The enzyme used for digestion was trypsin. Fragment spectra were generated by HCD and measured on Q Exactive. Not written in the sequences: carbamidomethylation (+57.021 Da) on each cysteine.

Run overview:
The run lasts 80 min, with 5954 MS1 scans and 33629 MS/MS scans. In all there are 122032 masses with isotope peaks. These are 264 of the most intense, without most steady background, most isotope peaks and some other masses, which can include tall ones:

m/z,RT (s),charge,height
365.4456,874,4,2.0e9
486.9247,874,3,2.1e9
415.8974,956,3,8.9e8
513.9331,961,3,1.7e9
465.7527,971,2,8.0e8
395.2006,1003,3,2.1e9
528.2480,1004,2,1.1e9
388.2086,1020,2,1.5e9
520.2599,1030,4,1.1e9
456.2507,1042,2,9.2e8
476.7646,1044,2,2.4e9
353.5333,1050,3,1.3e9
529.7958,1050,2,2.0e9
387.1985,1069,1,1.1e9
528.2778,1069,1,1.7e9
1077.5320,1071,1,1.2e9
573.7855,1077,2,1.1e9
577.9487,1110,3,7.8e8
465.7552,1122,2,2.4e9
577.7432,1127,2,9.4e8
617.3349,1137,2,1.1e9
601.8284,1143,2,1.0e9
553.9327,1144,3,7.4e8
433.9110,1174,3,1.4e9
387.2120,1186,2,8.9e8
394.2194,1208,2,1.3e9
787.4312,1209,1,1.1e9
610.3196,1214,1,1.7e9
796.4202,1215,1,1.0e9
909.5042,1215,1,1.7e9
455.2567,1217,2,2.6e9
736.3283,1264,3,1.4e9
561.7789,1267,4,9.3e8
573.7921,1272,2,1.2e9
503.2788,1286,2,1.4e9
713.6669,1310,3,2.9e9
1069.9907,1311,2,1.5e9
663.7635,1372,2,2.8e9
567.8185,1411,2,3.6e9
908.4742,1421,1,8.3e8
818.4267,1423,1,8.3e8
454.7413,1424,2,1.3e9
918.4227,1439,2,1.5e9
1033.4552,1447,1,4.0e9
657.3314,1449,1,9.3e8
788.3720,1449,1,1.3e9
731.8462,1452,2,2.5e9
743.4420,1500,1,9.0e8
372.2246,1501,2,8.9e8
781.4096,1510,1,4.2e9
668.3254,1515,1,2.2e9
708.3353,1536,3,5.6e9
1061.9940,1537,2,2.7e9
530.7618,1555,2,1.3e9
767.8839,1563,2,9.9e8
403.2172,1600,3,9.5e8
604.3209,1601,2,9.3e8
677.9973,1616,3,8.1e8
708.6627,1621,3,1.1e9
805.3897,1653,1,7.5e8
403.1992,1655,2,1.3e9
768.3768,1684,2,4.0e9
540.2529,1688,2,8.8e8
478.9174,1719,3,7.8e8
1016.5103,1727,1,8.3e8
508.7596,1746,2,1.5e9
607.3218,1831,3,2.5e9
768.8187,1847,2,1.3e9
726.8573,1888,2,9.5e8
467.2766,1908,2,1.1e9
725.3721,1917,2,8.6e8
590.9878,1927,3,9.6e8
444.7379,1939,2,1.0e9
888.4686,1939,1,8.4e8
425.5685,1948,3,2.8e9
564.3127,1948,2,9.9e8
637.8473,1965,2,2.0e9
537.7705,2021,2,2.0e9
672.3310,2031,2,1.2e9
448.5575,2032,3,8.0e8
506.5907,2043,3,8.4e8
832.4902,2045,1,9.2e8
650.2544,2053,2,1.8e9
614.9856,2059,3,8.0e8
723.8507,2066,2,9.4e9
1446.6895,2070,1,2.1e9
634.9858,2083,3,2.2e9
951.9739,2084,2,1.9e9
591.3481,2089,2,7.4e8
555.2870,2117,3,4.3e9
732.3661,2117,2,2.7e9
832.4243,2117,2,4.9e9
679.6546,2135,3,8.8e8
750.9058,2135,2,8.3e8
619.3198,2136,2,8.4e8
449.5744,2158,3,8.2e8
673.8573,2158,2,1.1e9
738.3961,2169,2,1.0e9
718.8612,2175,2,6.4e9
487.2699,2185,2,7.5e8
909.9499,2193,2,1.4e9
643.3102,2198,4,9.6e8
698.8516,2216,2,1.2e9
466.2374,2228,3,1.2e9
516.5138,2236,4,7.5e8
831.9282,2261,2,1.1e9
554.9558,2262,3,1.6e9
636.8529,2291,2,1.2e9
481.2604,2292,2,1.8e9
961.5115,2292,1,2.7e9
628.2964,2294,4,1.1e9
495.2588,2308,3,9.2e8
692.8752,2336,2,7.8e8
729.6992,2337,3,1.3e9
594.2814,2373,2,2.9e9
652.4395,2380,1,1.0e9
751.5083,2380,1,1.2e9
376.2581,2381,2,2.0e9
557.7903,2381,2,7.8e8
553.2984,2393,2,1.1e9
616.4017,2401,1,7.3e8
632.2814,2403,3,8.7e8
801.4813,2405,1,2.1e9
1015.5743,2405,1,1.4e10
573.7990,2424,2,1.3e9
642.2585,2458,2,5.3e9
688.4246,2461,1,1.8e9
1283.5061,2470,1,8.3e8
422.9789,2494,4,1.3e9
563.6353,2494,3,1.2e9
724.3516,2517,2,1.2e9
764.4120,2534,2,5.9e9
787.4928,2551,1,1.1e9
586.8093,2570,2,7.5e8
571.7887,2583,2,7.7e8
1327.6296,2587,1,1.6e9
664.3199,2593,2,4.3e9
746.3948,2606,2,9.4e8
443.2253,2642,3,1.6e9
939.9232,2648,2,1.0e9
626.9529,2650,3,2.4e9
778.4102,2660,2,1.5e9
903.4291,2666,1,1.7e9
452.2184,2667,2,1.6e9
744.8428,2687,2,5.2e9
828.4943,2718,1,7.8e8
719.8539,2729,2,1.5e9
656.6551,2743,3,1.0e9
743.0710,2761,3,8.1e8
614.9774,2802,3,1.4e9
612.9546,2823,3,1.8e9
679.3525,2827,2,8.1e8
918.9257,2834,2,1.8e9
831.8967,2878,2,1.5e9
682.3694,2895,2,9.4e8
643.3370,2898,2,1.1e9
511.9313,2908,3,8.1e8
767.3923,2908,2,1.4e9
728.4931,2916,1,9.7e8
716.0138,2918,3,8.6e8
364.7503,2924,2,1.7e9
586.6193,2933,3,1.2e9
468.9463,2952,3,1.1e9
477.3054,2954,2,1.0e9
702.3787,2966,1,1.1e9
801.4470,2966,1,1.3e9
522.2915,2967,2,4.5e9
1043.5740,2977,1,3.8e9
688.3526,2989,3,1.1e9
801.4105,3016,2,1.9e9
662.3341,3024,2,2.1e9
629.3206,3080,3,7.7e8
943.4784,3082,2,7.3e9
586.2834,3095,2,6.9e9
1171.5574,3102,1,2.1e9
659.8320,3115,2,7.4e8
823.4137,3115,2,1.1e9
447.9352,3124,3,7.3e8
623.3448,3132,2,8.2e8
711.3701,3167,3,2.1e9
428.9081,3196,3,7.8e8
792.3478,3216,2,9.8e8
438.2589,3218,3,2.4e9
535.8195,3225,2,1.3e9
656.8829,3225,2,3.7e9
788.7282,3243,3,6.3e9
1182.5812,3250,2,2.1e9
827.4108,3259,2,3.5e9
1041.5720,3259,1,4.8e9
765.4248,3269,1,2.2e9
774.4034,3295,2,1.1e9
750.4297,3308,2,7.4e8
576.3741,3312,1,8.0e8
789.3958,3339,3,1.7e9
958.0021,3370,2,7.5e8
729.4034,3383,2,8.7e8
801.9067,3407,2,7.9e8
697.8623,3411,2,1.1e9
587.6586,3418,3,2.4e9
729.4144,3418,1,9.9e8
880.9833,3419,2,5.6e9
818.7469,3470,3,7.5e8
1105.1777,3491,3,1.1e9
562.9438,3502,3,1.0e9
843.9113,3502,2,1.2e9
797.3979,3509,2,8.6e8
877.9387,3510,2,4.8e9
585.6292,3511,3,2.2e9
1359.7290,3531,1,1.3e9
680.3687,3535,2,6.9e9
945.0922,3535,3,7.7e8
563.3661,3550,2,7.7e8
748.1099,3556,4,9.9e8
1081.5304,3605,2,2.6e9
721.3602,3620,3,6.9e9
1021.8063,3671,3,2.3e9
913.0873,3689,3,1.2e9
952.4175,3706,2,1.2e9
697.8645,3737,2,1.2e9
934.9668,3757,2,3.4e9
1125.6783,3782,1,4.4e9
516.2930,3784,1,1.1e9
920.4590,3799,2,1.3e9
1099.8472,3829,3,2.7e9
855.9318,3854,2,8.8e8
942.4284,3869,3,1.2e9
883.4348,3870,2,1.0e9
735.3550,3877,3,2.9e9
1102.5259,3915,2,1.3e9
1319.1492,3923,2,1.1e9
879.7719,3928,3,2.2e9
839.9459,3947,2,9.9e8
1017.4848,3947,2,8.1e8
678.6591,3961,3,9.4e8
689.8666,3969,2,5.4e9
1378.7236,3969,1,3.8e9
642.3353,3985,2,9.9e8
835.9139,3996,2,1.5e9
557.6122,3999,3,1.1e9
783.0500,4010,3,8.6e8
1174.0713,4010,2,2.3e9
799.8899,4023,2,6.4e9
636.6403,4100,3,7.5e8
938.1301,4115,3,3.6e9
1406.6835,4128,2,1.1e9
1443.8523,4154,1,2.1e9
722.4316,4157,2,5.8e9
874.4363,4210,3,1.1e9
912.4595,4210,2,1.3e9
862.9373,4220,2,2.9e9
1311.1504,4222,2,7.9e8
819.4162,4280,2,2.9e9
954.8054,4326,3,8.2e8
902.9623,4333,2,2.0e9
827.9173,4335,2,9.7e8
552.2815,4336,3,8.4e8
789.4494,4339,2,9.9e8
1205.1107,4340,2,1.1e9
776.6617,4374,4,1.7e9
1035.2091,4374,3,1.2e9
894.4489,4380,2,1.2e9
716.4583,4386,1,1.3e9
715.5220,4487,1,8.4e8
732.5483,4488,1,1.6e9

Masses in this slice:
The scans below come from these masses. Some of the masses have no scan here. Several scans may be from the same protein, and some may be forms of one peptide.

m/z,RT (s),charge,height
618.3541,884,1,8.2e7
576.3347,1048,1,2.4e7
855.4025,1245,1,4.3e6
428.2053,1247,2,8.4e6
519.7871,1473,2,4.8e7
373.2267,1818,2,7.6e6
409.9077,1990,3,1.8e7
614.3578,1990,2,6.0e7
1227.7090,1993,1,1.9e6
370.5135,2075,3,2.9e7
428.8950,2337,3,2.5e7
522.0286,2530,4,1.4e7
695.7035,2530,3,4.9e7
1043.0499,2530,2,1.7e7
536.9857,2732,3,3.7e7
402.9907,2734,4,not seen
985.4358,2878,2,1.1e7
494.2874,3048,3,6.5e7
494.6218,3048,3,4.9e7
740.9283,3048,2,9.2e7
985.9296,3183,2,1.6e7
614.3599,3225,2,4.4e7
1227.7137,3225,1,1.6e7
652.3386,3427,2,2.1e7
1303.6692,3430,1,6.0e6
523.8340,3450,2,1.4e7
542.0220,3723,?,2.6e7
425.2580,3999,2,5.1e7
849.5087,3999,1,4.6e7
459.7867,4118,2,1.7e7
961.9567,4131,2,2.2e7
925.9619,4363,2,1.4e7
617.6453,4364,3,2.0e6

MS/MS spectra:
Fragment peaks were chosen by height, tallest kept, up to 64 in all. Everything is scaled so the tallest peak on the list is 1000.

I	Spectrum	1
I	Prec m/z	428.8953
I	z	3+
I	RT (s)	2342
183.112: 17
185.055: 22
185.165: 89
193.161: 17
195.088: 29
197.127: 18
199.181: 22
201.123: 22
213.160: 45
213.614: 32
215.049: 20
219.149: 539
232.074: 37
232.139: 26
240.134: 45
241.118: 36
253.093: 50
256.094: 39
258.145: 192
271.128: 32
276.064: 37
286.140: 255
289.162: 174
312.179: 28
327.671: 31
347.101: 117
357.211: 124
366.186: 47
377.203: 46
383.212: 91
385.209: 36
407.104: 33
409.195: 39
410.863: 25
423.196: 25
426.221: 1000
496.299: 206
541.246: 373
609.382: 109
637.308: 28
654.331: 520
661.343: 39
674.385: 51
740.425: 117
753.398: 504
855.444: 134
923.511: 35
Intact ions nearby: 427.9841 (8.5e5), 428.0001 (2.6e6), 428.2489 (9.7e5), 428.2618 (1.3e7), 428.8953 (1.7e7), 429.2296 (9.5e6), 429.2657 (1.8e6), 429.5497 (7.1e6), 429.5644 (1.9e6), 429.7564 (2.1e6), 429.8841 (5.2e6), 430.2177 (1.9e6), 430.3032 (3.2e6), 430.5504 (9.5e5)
Sequences that fit: not identified

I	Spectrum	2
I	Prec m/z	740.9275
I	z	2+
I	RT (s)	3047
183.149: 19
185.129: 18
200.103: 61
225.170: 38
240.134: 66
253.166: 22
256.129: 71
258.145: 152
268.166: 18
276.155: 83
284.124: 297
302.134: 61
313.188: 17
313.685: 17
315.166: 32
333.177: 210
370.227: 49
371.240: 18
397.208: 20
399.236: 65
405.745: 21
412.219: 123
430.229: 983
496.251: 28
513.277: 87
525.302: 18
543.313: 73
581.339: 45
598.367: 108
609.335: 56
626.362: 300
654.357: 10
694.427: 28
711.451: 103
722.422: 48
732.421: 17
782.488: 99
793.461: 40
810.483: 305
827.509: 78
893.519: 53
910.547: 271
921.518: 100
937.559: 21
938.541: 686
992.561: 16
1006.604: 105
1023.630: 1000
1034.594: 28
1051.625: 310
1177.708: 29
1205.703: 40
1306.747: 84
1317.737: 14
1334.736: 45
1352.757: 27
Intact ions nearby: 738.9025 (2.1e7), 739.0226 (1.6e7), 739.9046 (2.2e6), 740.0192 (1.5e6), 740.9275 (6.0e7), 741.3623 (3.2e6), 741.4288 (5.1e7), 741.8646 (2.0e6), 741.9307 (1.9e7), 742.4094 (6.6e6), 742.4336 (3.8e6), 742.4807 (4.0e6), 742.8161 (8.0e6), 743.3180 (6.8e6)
Sequences that fit:
#1 RLENLIAQLPGEK 99%
Matched peaks: y2 (276.155), y3 (333.177), y4 (430.229), y5 (543.313), b3 (399.236), b4 (513.277), b5 (626.362), b6++ (370.227), b7 (810.483), b7++ (405.745), b8 (938.541), b9 (1051.625), b11 (1205.703), b12 (1334.736), y2-H2O (258.145), y3-H2O (315.166), y4-H2O (412.219), y5-H2O (525.302), y12-H2O (1306.747), b2-NH3 (253.166), b4-NH3 (496.251), b5-NH3 (609.335), b6-NH3 (722.422), b7-NH3 (793.461), b8-NH3 (921.518), b9-NH3 (1034.594), a3 (371.240), a5 (598.367), a7 (782.488), a8 (910.547), a9 (1023.630), a11 (1177.708), p-NH3++ (732.421), int. IA (185.129), int. AQ (200.103), int. LPG (268.166), int. PGE (284.124), int. IAQ (313.188), int. LPGE (397.208)

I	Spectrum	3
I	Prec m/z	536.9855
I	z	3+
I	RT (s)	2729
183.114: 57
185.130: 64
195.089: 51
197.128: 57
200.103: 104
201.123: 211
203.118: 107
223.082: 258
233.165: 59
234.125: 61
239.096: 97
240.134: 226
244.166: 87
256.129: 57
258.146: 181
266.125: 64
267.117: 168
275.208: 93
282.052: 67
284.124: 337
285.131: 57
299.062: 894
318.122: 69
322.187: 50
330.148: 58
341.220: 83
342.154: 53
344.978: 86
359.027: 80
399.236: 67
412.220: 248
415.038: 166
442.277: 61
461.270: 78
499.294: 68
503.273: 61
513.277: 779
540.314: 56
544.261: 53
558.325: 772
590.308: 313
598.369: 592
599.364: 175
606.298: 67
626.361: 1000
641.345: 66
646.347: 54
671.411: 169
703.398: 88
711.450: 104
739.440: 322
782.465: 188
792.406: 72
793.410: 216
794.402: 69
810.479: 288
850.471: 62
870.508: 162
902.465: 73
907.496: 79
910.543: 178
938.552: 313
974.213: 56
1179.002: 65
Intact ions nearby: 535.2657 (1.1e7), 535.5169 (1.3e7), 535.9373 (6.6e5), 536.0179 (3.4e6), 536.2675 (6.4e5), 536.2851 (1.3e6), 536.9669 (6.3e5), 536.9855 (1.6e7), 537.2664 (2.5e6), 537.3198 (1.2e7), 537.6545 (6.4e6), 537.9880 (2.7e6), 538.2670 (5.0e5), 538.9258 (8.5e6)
Against scan 2, the neutral mass is about 128.09 Da heavier. Recurring here: scan 2's b3, b4, b5, b7 and b8. Moved by the same mass: that scan's y3 to 461.270 (y4 here), y4 to 558.325 (y5 here), y5 to 671.411 (y6 here).
Sequences that fit:
#1 RLENLIAQLPGEKK 99%
Matched peaks: y2 (275.208), y4 (461.270), y5 (558.325), y6 (671.411), y8 (870.508), b3 (399.236), b4 (513.277), b5 (626.361), b6 (739.440), b7 (810.479), b8 (938.552), y5-H2O (540.314), a5 (598.369), a6 (711.450), a8 (910.543), int. PGE (284.124), int. NLI (341.220), int. PGEK (412.220)

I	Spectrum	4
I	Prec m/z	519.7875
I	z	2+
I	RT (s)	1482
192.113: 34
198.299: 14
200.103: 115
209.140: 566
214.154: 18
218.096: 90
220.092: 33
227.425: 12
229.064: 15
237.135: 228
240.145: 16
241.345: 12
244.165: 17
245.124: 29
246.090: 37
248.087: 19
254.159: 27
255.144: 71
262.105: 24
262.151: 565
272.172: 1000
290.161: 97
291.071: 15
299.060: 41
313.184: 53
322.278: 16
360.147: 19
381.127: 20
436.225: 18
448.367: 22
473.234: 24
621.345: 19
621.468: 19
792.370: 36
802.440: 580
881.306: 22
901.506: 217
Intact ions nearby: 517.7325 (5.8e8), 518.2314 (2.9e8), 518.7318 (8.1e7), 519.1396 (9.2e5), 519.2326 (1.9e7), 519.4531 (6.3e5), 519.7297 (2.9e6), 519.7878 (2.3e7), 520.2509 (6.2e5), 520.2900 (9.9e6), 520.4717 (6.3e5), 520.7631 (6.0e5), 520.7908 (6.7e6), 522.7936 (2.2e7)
Sequences that fit:
#1 HVAQILDSR 70%
Matched peaks: y2 (262.151), y7 (802.440), y8 (901.506), b2 (237.135), b4 (436.225), y2-NH3 (245.124), y3-NH3 (360.147), y4-NH3 (473.234), b3-H2O (290.161), a2 (209.140), int. AQ (200.103), int. AQI (313.184)

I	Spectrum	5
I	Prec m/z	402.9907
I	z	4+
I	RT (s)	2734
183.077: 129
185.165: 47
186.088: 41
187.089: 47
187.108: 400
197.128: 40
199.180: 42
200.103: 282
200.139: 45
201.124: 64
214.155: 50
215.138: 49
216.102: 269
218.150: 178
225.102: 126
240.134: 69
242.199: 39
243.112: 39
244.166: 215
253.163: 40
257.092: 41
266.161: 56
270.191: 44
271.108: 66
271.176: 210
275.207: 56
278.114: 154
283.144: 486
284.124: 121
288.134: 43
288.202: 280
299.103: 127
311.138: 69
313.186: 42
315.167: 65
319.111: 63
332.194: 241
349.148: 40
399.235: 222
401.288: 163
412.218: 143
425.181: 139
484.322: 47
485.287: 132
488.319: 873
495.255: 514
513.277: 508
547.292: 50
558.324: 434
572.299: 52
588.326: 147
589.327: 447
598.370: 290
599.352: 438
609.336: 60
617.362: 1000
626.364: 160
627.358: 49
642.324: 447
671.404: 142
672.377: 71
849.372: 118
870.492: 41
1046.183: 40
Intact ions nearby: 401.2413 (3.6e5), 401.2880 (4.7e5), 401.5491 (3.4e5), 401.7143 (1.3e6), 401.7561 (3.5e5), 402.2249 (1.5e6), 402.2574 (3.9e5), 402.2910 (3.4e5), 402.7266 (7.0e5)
The same neutral mass as scan 3, in a different charge state and at about the same time. Shared peaks include that scan's b3, b4, b5, y2, y5, y6 and y8.
Sequences that fit:
#1 RLENLIAQLPGEKK 99%
Matched peaks: y2 (275.207), y5 (558.324), y6 (671.404), y8 (870.492), b2 (270.191), b3 (399.235), b4 (513.277), b5 (626.364), b2-NH3 (253.163), b5-NH3 (609.336), a2 (242.199), a5 (598.370)

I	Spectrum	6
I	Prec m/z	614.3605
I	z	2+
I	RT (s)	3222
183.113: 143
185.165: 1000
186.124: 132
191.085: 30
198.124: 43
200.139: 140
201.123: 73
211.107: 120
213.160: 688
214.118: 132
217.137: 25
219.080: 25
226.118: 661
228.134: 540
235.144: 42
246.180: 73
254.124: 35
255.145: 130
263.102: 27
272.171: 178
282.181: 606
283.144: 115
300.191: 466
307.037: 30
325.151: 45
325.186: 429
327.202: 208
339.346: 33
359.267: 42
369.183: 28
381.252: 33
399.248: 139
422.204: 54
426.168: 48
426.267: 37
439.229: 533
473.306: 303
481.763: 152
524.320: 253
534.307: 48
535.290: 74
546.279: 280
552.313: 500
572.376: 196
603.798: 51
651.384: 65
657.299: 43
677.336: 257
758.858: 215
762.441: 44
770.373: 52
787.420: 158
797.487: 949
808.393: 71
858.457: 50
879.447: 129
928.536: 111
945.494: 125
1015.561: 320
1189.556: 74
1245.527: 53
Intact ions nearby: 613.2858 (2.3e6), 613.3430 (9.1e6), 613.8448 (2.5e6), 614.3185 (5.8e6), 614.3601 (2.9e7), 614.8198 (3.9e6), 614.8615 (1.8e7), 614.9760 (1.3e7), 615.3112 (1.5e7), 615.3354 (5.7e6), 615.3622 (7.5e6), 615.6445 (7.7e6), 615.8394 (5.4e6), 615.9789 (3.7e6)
Sequences that fit:
#1 VLSMPQVNIVK 99%
Matched peaks: y2 (246.180), y3 (359.267), y4 (473.306), y5 (572.376), y7 (797.487), y7++ (399.248), y8 (928.536), y9 (1015.561), b2 (213.160), b3 (300.191), b3-H2O (282.181), a2 (185.165), int. LS-H2O (183.113), int. VN-CO (186.124), int. SM-CO (191.085), int. PQ-CO (198.124), int. QV-CO (200.139), int. LS (201.123), int. VN (214.118), int. SM (219.080), int. PQ (226.118), int. QV (228.134), int. PQV (325.186), int. VNI (327.202), int. PQVN (439.229), int. PQVNI (552.313), int. PQVNIV (651.384)

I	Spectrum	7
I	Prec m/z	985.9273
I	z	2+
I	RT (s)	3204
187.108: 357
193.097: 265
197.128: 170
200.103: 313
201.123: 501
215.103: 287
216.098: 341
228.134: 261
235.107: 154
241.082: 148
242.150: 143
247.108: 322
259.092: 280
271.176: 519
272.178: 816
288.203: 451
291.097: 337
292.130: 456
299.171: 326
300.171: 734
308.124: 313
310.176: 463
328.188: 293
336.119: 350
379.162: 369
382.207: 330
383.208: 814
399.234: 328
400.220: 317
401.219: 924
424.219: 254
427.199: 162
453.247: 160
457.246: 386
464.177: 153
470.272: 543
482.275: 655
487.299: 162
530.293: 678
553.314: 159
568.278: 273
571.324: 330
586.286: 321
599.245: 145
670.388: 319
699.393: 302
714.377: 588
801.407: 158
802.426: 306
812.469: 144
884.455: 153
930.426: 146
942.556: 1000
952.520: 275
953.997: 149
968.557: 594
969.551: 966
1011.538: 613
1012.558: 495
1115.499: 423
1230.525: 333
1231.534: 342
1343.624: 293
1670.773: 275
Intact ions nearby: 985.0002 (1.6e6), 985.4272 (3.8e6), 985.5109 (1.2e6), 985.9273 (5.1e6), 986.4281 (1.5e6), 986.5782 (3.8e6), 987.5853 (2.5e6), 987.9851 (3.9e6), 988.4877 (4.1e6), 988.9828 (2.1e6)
Sequences that fit:
#1 N[+0.9840]GYAGYIDGGASQEEFYK picked at isotope +1 90%
Matched peaks: y2 (310.176), y3 (457.246), y4 (586.286), y7 (930.426), y10 (1115.499), y11 (1230.525), b3 (336.119), b5 (464.177), y4-H2O (568.278), a3 (308.124), y11 M+1 (1231.534)

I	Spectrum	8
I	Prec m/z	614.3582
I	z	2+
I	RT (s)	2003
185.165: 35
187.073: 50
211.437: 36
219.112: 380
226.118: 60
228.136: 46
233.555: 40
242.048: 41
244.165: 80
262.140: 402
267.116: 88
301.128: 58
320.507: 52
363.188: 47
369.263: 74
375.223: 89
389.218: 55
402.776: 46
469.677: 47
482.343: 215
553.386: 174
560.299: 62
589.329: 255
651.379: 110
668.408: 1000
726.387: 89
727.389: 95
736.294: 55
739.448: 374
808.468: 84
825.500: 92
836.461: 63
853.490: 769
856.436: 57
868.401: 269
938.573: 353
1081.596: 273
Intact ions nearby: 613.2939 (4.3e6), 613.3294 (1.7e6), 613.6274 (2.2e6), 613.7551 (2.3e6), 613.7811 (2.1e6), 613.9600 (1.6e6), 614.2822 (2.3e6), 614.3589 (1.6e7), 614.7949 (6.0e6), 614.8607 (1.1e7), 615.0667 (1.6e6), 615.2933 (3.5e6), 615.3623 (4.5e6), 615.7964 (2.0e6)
Sequences that fit:
#1 RVILADANLDK 99%
Matched peaks: y2 (262.140), y3 (375.223), y5 (560.299), b3 (369.263), b4 (482.343), b5 (553.386), b6 (668.408), b7 (739.448), b8 (853.490), b10 (1081.596), b6-NH3 (651.379), b8-NH3 (836.461), int. AD (187.073), int. NL (228.136)

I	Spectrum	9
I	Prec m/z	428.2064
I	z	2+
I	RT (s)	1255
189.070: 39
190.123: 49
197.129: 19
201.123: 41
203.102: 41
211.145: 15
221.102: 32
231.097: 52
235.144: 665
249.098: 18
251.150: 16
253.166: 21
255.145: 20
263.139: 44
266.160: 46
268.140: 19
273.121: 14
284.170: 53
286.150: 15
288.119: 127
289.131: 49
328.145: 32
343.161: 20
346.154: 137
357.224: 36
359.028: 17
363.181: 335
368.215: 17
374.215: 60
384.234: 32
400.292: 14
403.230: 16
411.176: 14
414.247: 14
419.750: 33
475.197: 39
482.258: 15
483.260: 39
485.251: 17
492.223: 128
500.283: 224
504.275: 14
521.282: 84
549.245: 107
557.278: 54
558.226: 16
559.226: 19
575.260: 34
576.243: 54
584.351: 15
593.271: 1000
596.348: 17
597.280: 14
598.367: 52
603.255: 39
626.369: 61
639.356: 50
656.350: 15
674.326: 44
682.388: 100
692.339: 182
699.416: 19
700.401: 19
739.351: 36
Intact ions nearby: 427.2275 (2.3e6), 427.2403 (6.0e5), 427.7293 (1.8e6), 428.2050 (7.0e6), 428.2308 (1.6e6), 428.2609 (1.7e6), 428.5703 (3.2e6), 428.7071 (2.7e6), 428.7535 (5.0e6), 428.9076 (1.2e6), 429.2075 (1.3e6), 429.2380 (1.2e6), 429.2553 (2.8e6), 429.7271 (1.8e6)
Sequences that fit:
#1 YVTEGMR 99%
Matched peaks: y3 (363.181), y4 (492.223), y5 (593.271), y6 (692.339), b2 (263.139), y2-NH3 (289.131), y3-NH3 (346.154), y4-NH3 (475.197), y5-H2O (575.260), y5-NH3 (576.243), y6-H2O (674.326), a2 (235.144), int. GM (189.070), int. TE-CO (203.102), int. TE (231.097), int. TEG (288.119)
Likely also present: SLRPLDR [z=2] - b2 (201.123), b3 (357.224), y3 (403.230), y4 (500.283), b6 (682.388)

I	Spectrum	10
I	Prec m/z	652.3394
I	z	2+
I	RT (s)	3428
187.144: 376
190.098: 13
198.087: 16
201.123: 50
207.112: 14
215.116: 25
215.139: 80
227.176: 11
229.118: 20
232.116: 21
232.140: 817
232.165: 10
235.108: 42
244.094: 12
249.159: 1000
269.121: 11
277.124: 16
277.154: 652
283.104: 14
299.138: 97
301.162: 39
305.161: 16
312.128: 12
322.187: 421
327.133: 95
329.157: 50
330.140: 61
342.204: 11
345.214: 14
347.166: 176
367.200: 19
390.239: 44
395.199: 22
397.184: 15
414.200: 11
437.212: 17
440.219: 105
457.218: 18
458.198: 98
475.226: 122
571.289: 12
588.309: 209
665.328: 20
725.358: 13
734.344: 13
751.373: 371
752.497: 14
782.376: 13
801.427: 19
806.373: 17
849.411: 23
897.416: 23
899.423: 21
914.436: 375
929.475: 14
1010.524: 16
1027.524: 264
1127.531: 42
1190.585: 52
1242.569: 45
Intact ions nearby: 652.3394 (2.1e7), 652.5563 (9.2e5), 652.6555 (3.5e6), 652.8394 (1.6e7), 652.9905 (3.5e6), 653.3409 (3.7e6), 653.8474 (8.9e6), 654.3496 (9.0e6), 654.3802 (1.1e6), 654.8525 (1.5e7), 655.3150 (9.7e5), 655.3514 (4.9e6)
Sequences that fit:
#1 LYLYYLQN[+0.9840]GR 99%
Matched peaks: y2 (232.140), y3 (347.166), y4 (475.226), y5 (588.309), y6 (751.373), y7 (914.436), y8 (1027.524), y9 (1190.585), b2 (277.154), b3 (390.239), y2-NH3 (215.116), y3-H2O (329.157), y3-NH3 (330.140), y4-H2O (457.218), y4-NH3 (458.198), y5-NH3 (571.289), y6-NH3 (734.344), y7-NH3 (897.416), a2 (249.159), int. QN[+0.9840] (244.094), int. YY-CO (299.138), int. YY (327.133), int. LQN[+0.9840]G (414.200), int. YLY (440.219)

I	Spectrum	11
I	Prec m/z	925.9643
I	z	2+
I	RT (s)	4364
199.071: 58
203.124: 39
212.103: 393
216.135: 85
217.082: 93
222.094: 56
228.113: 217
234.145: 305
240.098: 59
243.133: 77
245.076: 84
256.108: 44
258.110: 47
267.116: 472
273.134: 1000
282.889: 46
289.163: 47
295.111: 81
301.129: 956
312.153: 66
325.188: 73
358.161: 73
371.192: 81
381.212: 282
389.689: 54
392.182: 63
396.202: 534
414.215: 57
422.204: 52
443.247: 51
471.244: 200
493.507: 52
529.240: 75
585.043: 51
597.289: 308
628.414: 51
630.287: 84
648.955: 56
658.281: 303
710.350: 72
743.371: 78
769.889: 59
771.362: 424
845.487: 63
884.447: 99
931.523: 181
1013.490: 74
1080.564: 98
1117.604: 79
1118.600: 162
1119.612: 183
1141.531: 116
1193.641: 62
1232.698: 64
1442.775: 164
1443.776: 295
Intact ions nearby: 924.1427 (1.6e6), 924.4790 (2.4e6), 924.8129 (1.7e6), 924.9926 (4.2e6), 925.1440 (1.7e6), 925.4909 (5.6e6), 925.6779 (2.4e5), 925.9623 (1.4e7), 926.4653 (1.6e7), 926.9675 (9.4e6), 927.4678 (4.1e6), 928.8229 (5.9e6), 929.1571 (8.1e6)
Sequences that fit:
#1 HYLDEIIEQISEFSK 99%
Matched peaks: y2 (234.145), y3 (381.212), y5 (597.289), y9 (1080.564), y10 (1193.641), b2 (301.129), b3 (414.215), b4 (529.240), b5 (658.281), b6 (771.362), b7 (884.447), b8 (1013.490), y2-H2O (216.135), y12-H2O++ (710.350), b3-H2O (396.202), a2 (273.134), a5 (630.287), a6 (743.371), int. SE-H2O (199.071), int. SE (217.082), int. EQ-H2O (240.098), int. EI (243.133), int. DE (245.076), int. EQ (258.110), int. LDE (358.161), int. IEQ (371.192), int. YLD (392.182), int. LDEI (471.244)

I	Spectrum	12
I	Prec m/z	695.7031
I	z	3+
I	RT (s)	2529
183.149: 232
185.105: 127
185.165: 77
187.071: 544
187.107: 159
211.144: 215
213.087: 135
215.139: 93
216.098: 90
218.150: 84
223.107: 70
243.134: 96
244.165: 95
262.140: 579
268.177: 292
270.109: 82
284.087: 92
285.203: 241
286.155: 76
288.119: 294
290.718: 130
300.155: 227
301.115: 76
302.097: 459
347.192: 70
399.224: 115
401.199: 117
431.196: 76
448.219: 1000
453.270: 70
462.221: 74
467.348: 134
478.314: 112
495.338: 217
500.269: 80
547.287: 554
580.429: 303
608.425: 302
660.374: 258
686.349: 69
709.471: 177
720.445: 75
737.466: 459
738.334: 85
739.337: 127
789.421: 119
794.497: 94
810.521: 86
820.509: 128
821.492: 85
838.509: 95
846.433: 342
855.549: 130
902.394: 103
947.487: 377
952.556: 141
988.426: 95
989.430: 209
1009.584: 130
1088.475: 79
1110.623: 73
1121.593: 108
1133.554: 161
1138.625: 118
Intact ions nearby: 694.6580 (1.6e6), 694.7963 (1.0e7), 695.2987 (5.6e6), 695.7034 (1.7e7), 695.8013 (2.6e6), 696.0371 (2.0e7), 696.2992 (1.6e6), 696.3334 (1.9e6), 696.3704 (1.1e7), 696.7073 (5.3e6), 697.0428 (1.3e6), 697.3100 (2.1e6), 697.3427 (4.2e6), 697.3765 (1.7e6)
Sequences that fit:
#1 KRPLIETNGETGEIVWDK 99%
Matched peaks: y2 (262.140), y3 (448.219), y4 (547.287), y5 (660.374), y6 (789.421), y7 (846.433), y8 (947.487), y10 (1133.554), y13++ (739.337), b2 (285.203), b4 (495.338), b5 (608.425), b6 (737.466), b7 (838.509), b8 (952.556), b9 (1009.584), b10 (1138.625), y3-NH3 (431.196), y3-NH3++ (216.098), b2-NH3 (268.177), b4-NH3 (478.314), b6-NH3 (720.445), b7-H2O (820.509), b7-NH3 (821.492), b10-NH3 (1121.593), a4 (467.348), a5 (580.429), a6 (709.471), a7 (810.521), a10 (1110.623), int. PL-CO (183.149), int. GE (187.071), int. PL (211.144), int. IE-CO (215.139), int. IE (243.134), int. GET-H2O (270.109), int. VW (286.155), int. GET (288.119), int. GEI (300.155), int. NGE (301.115), int. GEIV (399.224), int. PLIE (453.270)

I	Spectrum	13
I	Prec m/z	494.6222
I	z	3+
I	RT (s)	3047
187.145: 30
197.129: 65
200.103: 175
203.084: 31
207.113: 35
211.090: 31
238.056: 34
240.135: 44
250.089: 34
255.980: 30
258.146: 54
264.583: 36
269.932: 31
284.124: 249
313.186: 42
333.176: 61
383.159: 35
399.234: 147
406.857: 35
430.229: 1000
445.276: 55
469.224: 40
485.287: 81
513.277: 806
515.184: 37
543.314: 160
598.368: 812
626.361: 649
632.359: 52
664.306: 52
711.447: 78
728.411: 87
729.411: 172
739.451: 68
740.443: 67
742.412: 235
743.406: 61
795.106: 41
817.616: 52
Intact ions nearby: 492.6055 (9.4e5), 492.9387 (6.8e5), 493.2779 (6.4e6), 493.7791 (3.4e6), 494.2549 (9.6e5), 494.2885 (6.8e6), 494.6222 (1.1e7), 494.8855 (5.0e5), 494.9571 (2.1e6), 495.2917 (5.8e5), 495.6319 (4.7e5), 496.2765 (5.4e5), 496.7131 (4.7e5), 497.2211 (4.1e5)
Sequences that fit:
#1 RLENLIAQLPGEK picked at isotope +1 99%
Matched peaks: y3 (333.176), y4 (430.229), y5 (543.314), y7 (742.412), b3 (399.234), b4 (513.277), b5 (626.361), b6 (739.451), y2-H2O (258.146), a4 (485.287), a5 (598.368), a6 (711.447), int. AQ (200.103), int. PGE (284.124), int. IAQ (313.186)

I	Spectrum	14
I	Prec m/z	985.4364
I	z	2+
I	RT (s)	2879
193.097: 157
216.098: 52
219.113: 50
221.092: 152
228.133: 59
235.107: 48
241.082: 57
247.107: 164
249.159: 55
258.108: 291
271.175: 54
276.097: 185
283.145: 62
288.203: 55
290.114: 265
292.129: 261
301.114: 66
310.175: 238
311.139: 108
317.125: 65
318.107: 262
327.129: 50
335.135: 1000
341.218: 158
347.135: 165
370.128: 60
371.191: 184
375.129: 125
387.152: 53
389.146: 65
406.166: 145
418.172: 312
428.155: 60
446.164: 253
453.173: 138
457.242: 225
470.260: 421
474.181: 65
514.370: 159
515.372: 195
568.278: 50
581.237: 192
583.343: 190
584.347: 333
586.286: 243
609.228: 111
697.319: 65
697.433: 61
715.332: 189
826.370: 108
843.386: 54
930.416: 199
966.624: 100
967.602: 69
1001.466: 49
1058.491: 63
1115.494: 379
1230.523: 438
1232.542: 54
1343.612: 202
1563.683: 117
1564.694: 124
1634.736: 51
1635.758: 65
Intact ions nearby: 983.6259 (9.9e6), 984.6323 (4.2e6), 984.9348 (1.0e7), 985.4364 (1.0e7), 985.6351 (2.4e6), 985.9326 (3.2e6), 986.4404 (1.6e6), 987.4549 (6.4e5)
Sequences that fit:
#1 NGYAGYIDGGASQEEFYK picked at isotope +1 99%
Matched peaks: y2 (310.175), y3 (457.242), y4 (586.286), y5 (715.332), y6 (843.386), y7 (930.416), y8 (1001.466), y9 (1058.491), y10 (1115.494), y11 (1230.523), y12 (1343.612), y14 (1563.683), y15 (1634.736), b3 (335.135), b4 (406.166), y4-H2O (568.278), y5-H2O (697.319), y6-NH3 (826.370), b3-H2O (317.125), b3-NH3 (318.107), b4-NH3 (389.146), b5-NH3 (446.164), b6-NH3 (609.228), int. GY-CO (193.097), int. SQ (216.098), int. GY (221.092), int. YA (235.107), int. QE (258.108), int. FY-CO (283.145), int. GYA (292.129), int. DGGA (301.114), int. FY (311.139), int. QEE (387.152), int. SQEE (474.181), y14 M+1 (1564.694)

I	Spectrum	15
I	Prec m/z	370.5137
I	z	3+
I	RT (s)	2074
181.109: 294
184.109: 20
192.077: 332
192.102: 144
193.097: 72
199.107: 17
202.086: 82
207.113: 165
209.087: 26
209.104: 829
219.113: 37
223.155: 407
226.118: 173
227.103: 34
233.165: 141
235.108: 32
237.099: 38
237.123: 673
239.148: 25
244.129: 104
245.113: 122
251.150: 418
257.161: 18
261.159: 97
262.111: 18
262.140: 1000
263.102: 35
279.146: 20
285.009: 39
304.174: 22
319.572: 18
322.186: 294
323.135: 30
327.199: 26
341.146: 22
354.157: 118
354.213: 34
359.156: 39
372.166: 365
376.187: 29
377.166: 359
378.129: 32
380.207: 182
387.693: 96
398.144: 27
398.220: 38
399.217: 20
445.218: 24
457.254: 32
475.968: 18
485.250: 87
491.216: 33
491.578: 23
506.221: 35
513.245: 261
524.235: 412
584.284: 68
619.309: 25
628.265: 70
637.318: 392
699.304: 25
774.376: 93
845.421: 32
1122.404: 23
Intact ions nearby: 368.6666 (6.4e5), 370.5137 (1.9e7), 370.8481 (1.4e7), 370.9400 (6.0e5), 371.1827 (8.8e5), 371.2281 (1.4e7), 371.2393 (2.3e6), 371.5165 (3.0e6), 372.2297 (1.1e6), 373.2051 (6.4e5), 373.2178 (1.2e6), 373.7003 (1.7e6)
Sequences that fit:
#1 TYAHLFDDK 99%
Matched peaks: y2 (262.140), y3 (377.166), y4 (524.235), y5 (637.318), y6 (774.376), y6++ (387.693), y7 (845.421), y2-H2O (244.129), y2-NH3 (245.113), y3-H2O (359.156), y4-H2O (506.221), y5-H2O (619.309), a2 (237.123), int. AHL (322.186), int. YAH (372.166), int. LFD (376.187), int. FDD (378.129), int. HLF (398.220), int. YAHL (485.250), int. LFDD (491.216), int. HLFD (513.245)

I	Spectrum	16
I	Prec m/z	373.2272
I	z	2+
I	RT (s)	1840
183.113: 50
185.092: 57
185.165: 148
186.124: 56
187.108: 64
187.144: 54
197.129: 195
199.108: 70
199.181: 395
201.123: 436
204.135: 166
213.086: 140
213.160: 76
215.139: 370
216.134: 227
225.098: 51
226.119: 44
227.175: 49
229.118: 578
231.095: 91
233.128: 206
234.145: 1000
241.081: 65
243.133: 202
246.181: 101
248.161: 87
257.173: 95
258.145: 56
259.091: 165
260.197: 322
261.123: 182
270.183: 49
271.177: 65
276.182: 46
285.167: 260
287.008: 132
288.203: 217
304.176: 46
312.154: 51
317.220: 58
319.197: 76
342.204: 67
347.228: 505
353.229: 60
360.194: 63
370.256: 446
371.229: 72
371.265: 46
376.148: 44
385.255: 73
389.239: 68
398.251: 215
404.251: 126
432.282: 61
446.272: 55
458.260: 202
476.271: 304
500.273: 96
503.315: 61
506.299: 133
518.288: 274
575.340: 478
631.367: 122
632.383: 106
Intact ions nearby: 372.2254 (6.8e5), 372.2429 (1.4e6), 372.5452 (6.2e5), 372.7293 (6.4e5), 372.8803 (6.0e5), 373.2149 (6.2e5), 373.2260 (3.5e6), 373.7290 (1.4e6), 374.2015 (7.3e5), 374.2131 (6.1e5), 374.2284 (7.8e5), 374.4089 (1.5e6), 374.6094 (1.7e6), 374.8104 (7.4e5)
Sequences that fit:
#1 EIVSLGK 40%
#2 GLVEISK 20%
Different peptides fit this precursor.
Matched peaks, assuming the first: y2 (204.135), y3 (317.220), y4 (404.251), y5 (503.315), b2 (243.133), b3 (342.204), y2-H2O (186.124), y2-NH3 (187.108), a2 (215.139)

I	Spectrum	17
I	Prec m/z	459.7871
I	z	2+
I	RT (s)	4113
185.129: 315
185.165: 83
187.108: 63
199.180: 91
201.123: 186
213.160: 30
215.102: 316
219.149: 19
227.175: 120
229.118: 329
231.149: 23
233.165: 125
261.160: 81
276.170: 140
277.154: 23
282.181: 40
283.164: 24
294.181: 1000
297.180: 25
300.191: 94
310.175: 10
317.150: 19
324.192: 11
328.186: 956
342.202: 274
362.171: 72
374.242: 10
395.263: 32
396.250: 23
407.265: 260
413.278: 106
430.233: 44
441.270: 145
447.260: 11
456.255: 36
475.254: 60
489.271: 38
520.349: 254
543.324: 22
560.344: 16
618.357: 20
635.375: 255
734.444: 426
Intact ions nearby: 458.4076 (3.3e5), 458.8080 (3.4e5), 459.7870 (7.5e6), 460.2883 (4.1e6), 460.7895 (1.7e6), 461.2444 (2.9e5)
Sequences that fit:
#1 AIVDLLFK 99%
Matched peaks: y2 (294.181), y3 (407.265), y4 (520.349), y5 (635.375), y6 (734.444), b2 (185.129), y2-H2O (276.170), y2-NH3 (277.154), int. IV-CO (185.165), int. VD-CO (187.108), int. LL-CO (199.180), int. DL-CO (201.123), int. IV (213.160), int. VD (215.102), int. LL (227.175), int. DL (229.118), int. LF-CO (233.165), int. LF (261.160), int. IVD (328.186), int. DLL (342.202), int. LLF (374.242), int. IVDL (441.270), int. DLLF (489.271)

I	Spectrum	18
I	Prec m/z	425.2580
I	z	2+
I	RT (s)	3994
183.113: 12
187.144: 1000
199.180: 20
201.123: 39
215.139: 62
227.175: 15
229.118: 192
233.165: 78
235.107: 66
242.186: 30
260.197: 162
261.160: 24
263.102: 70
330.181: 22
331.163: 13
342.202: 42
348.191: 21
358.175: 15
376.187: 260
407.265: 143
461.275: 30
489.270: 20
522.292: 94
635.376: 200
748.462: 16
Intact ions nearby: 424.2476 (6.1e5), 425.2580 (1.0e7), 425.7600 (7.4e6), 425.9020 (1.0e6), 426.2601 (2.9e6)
Sequences that fit:
#1 TILDFLK 99%
Matched peaks: y2 (260.197), y3 (407.265), y4 (522.292), y5 (635.376), y6 (748.462), b2 (215.139), y2-H2O (242.186), a2 (187.144), int. IL-CO (199.180), int. LD-CO (201.123), int. IL (227.175), int. LD (229.118), int. FL-CO (233.165), int. DF-CO (235.107), int. FL (261.160), int. DF (263.102), int. ILD (342.202), int. LDF (376.187), int. ILDF (489.270)

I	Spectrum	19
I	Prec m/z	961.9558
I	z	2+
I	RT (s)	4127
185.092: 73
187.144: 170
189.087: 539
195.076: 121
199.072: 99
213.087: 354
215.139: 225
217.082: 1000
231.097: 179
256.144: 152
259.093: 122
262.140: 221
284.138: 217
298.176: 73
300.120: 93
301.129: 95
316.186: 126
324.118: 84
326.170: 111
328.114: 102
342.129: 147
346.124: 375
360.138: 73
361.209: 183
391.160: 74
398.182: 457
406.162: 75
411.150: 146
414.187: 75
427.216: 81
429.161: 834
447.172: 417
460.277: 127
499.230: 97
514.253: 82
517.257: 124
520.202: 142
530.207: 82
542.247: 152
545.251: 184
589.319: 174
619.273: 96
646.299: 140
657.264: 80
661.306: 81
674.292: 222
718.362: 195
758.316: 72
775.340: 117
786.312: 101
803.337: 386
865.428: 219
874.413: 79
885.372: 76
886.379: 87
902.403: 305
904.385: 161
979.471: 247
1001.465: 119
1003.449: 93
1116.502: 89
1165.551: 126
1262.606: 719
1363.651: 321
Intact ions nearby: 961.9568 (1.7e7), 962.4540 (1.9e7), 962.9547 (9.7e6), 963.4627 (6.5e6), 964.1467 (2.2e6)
Sequences that fit:
#1 SEETITPWNFEEVVDK 99%
Matched peaks: y2 (262.140), y3 (361.209), y4 (460.277), y5 (589.319), y6 (718.362), y7 (865.428), y8 (979.471), y9 (1165.551), y10 (1262.606), y11 (1363.651), b2 (217.082), b3 (346.124), b4 (447.172), b6 (661.306), b2-H2O (199.072), b3-H2O (328.114), b4-H2O (429.161), b5-H2O (542.247), a2 (189.087), int. TI-CO (187.144), int. ET-H2O (213.087), int. TI (215.139), int. ET (231.097), int. PW-CO (256.144), int. EE (259.093), int. PW (284.138), int. TIT-H2O (298.176), int. WN (301.129), int. TIT (316.186), int. EET-H2O (342.129), int. EET (360.138), int. NFE (391.160), int. PWN (398.182), int. FEE (406.162), int. TPWN (499.230), int. NFEE (520.202), int. PWNF (545.251), int. PWNFE (674.292), int. PWNFEE (803.337)

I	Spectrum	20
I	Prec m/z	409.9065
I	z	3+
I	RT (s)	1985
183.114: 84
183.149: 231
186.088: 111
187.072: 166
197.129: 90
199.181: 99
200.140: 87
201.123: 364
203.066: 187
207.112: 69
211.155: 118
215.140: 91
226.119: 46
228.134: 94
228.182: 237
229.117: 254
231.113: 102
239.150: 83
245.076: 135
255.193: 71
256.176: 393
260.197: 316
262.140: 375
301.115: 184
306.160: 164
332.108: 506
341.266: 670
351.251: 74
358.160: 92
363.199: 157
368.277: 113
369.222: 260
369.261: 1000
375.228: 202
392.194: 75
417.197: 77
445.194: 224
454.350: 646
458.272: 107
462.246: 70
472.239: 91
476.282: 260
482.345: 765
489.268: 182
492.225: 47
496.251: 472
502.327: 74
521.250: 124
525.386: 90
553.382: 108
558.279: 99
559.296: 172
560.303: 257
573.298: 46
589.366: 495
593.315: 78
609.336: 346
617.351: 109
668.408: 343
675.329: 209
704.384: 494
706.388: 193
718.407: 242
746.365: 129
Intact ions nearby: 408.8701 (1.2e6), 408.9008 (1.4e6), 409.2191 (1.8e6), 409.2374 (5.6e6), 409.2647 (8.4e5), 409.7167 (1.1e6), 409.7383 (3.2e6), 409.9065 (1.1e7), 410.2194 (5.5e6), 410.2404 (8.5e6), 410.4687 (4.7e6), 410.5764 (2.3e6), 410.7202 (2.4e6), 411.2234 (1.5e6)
Same neutral mass as scan 8, at another charge and at about the same time. Shared peaks include that scan's b3, b4, b5, b6, y2 and y5.
Sequences that fit:
#1 RVILADANLDK 99%
Matched peaks: y2 (262.140), y4 (489.268), y5 (560.303), y6 (675.329), y7 (746.365), b2 (256.176), b3 (369.261), b4 (482.345), b5 (553.382), b6 (668.408), y4-NH3 (472.239), b2-NH3 (239.150), b3-H2O (351.251), a2 (228.182), a3 (341.266), a4 (454.350), a5 (525.386), int. DAN (301.115)

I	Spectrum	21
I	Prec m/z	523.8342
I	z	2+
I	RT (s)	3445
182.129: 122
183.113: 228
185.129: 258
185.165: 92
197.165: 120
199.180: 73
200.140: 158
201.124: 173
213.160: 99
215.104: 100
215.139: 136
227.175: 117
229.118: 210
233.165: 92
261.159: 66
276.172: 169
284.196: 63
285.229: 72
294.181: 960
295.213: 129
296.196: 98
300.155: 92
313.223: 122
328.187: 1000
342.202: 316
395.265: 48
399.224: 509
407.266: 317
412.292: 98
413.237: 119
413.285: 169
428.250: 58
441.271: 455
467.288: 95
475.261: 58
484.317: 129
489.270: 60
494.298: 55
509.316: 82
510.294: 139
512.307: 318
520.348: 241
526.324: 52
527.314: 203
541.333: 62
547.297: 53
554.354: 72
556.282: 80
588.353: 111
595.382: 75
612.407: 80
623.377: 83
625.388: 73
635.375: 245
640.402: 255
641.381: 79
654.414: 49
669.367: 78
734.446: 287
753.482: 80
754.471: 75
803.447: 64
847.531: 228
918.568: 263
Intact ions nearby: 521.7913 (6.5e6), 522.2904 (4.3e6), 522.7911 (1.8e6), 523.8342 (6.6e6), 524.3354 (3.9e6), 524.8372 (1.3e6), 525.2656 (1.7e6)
Relative to scan 17, the neutral mass is about 128.09 Da heavier. The peaks in common include that scan's y2, y3, y4, y5 and y6. Moved by the same mass: that scan's b2 to 313.223 (b3 here).
Sequences that fit:
#1 KAIVDLLFK 99%
Matched peaks: y2 (294.181), y3 (407.266), y4 (520.348), y5 (635.375), y6 (734.446), y7 (847.531), y8 (918.568), b2 (200.140), b3 (313.223), b4 (412.292), b5 (527.314), b6 (640.402), b7 (753.482), y2-H2O (276.172), b2-H2O (182.129), b2-NH3 (183.113), b3-H2O (295.213), b3-NH3 (296.196), b4-NH3 (395.265), b5-NH3 (510.294), b6-NH3 (623.377), a3 (285.229), a6 (612.407), int. AI (185.129), int. IV-CO (185.165), int. LL-CO (199.180), int. DL-CO (201.124), int. IV (213.160), int. VD (215.104), int. LL (227.175), int. DL (229.118), int. LF-CO (233.165), int. LF (261.159), int. AIV (284.196), int. IVD (328.187), int. DLL (342.202), int. AIVD (399.224), int. IVDL (441.271), int. DLLF (489.270)

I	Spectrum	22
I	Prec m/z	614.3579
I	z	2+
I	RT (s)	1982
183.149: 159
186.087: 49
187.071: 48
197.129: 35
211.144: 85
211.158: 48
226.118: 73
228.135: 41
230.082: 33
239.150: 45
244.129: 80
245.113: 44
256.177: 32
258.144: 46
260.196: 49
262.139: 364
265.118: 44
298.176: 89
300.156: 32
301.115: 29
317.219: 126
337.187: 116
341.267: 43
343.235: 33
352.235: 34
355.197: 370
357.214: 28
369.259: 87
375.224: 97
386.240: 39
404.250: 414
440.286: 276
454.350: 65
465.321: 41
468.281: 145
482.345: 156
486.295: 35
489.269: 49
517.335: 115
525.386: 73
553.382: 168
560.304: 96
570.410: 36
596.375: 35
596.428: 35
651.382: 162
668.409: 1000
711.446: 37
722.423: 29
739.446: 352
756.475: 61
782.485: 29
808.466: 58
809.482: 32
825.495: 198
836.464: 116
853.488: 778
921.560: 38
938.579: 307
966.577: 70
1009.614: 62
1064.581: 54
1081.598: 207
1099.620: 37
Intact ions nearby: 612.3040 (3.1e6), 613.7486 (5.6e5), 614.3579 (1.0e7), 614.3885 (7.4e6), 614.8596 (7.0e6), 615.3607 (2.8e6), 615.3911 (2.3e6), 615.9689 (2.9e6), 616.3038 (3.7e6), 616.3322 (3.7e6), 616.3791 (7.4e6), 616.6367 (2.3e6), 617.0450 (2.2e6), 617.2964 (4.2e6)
Same precursor as scan 8 and at about the same time. Shared peaks include scan 8's b5, b6, b7, b8, b10, y2, y3 and y5.
Sequences that fit:
#1 RVILADANLDK 99%
Matched peaks: y2 (262.139), y3 (375.224), y4 (489.269), y5 (560.304), b2 (256.177), b3 (369.259), b4 (482.345), b5 (553.382), b6 (668.409), b7 (739.446), b8 (853.488), b9 (966.577), b10 (1081.598), y2-H2O (244.129), y2-NH3 (245.113), y3-H2O (357.214), b2-NH3 (239.150), b3-NH3 (352.235), b4-NH3 (465.321), b6-NH3 (651.382), b7-NH3 (722.423), b8-NH3 (836.464), b10-NH3 (1064.581), a3 (341.267), a4 (454.350), a5 (525.386), a8 (825.495), a9 (938.579), int. AN (186.087), int. AD (187.071), int. NL (228.135), int. LAD (300.156), int. DAN (301.115)

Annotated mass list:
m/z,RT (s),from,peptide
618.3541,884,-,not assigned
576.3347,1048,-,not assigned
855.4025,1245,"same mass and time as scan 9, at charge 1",YVTEGMR
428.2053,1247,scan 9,YVTEGMR
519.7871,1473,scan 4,HVAQILDSR (uncertain)
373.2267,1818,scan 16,EIVSLGK (only a guess)
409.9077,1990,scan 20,RVILADANLDK
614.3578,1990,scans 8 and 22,RVILADANLDK
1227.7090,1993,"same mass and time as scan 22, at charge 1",RVILADANLDK
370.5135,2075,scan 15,TYAHLFDDK
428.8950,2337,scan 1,not assigned
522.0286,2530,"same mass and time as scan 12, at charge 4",KRPLIETNGETGEIVWDK
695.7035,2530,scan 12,KRPLIETNGETGEIVWDK
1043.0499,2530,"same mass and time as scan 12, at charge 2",KRPLIETNGETGEIVWDK
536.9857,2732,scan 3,RLENLIAQLPGEKK
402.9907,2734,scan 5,RLENLIAQLPGEKK
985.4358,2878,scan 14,NGYAGYIDGGASQEEFYK picked at isotope +1
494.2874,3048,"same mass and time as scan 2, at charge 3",RLENLIAQLPGEK
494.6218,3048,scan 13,RLENLIAQLPGEK picked at isotope +1
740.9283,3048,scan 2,RLENLIAQLPGEK
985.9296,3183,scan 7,N[+0.9840]GYAGYIDGGASQEEFYK picked at isotope +1
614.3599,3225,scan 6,VLSMPQVNIVK
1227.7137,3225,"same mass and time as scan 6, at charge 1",VLSMPQVNIVK
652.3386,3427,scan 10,LYLYYLQN[+0.9840]GR
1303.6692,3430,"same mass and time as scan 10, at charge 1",LYLYYLQN[+0.9840]GR
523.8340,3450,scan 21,KAIVDLLFK
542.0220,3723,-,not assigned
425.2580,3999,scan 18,TILDFLK
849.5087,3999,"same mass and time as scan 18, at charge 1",TILDFLK
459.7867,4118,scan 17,AIVDLLFK
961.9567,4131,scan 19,SEETITPWNFEEVVDK
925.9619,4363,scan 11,HYLDEIIEQISEFSK
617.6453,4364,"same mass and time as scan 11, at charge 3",HYLDEIIEQISEFSK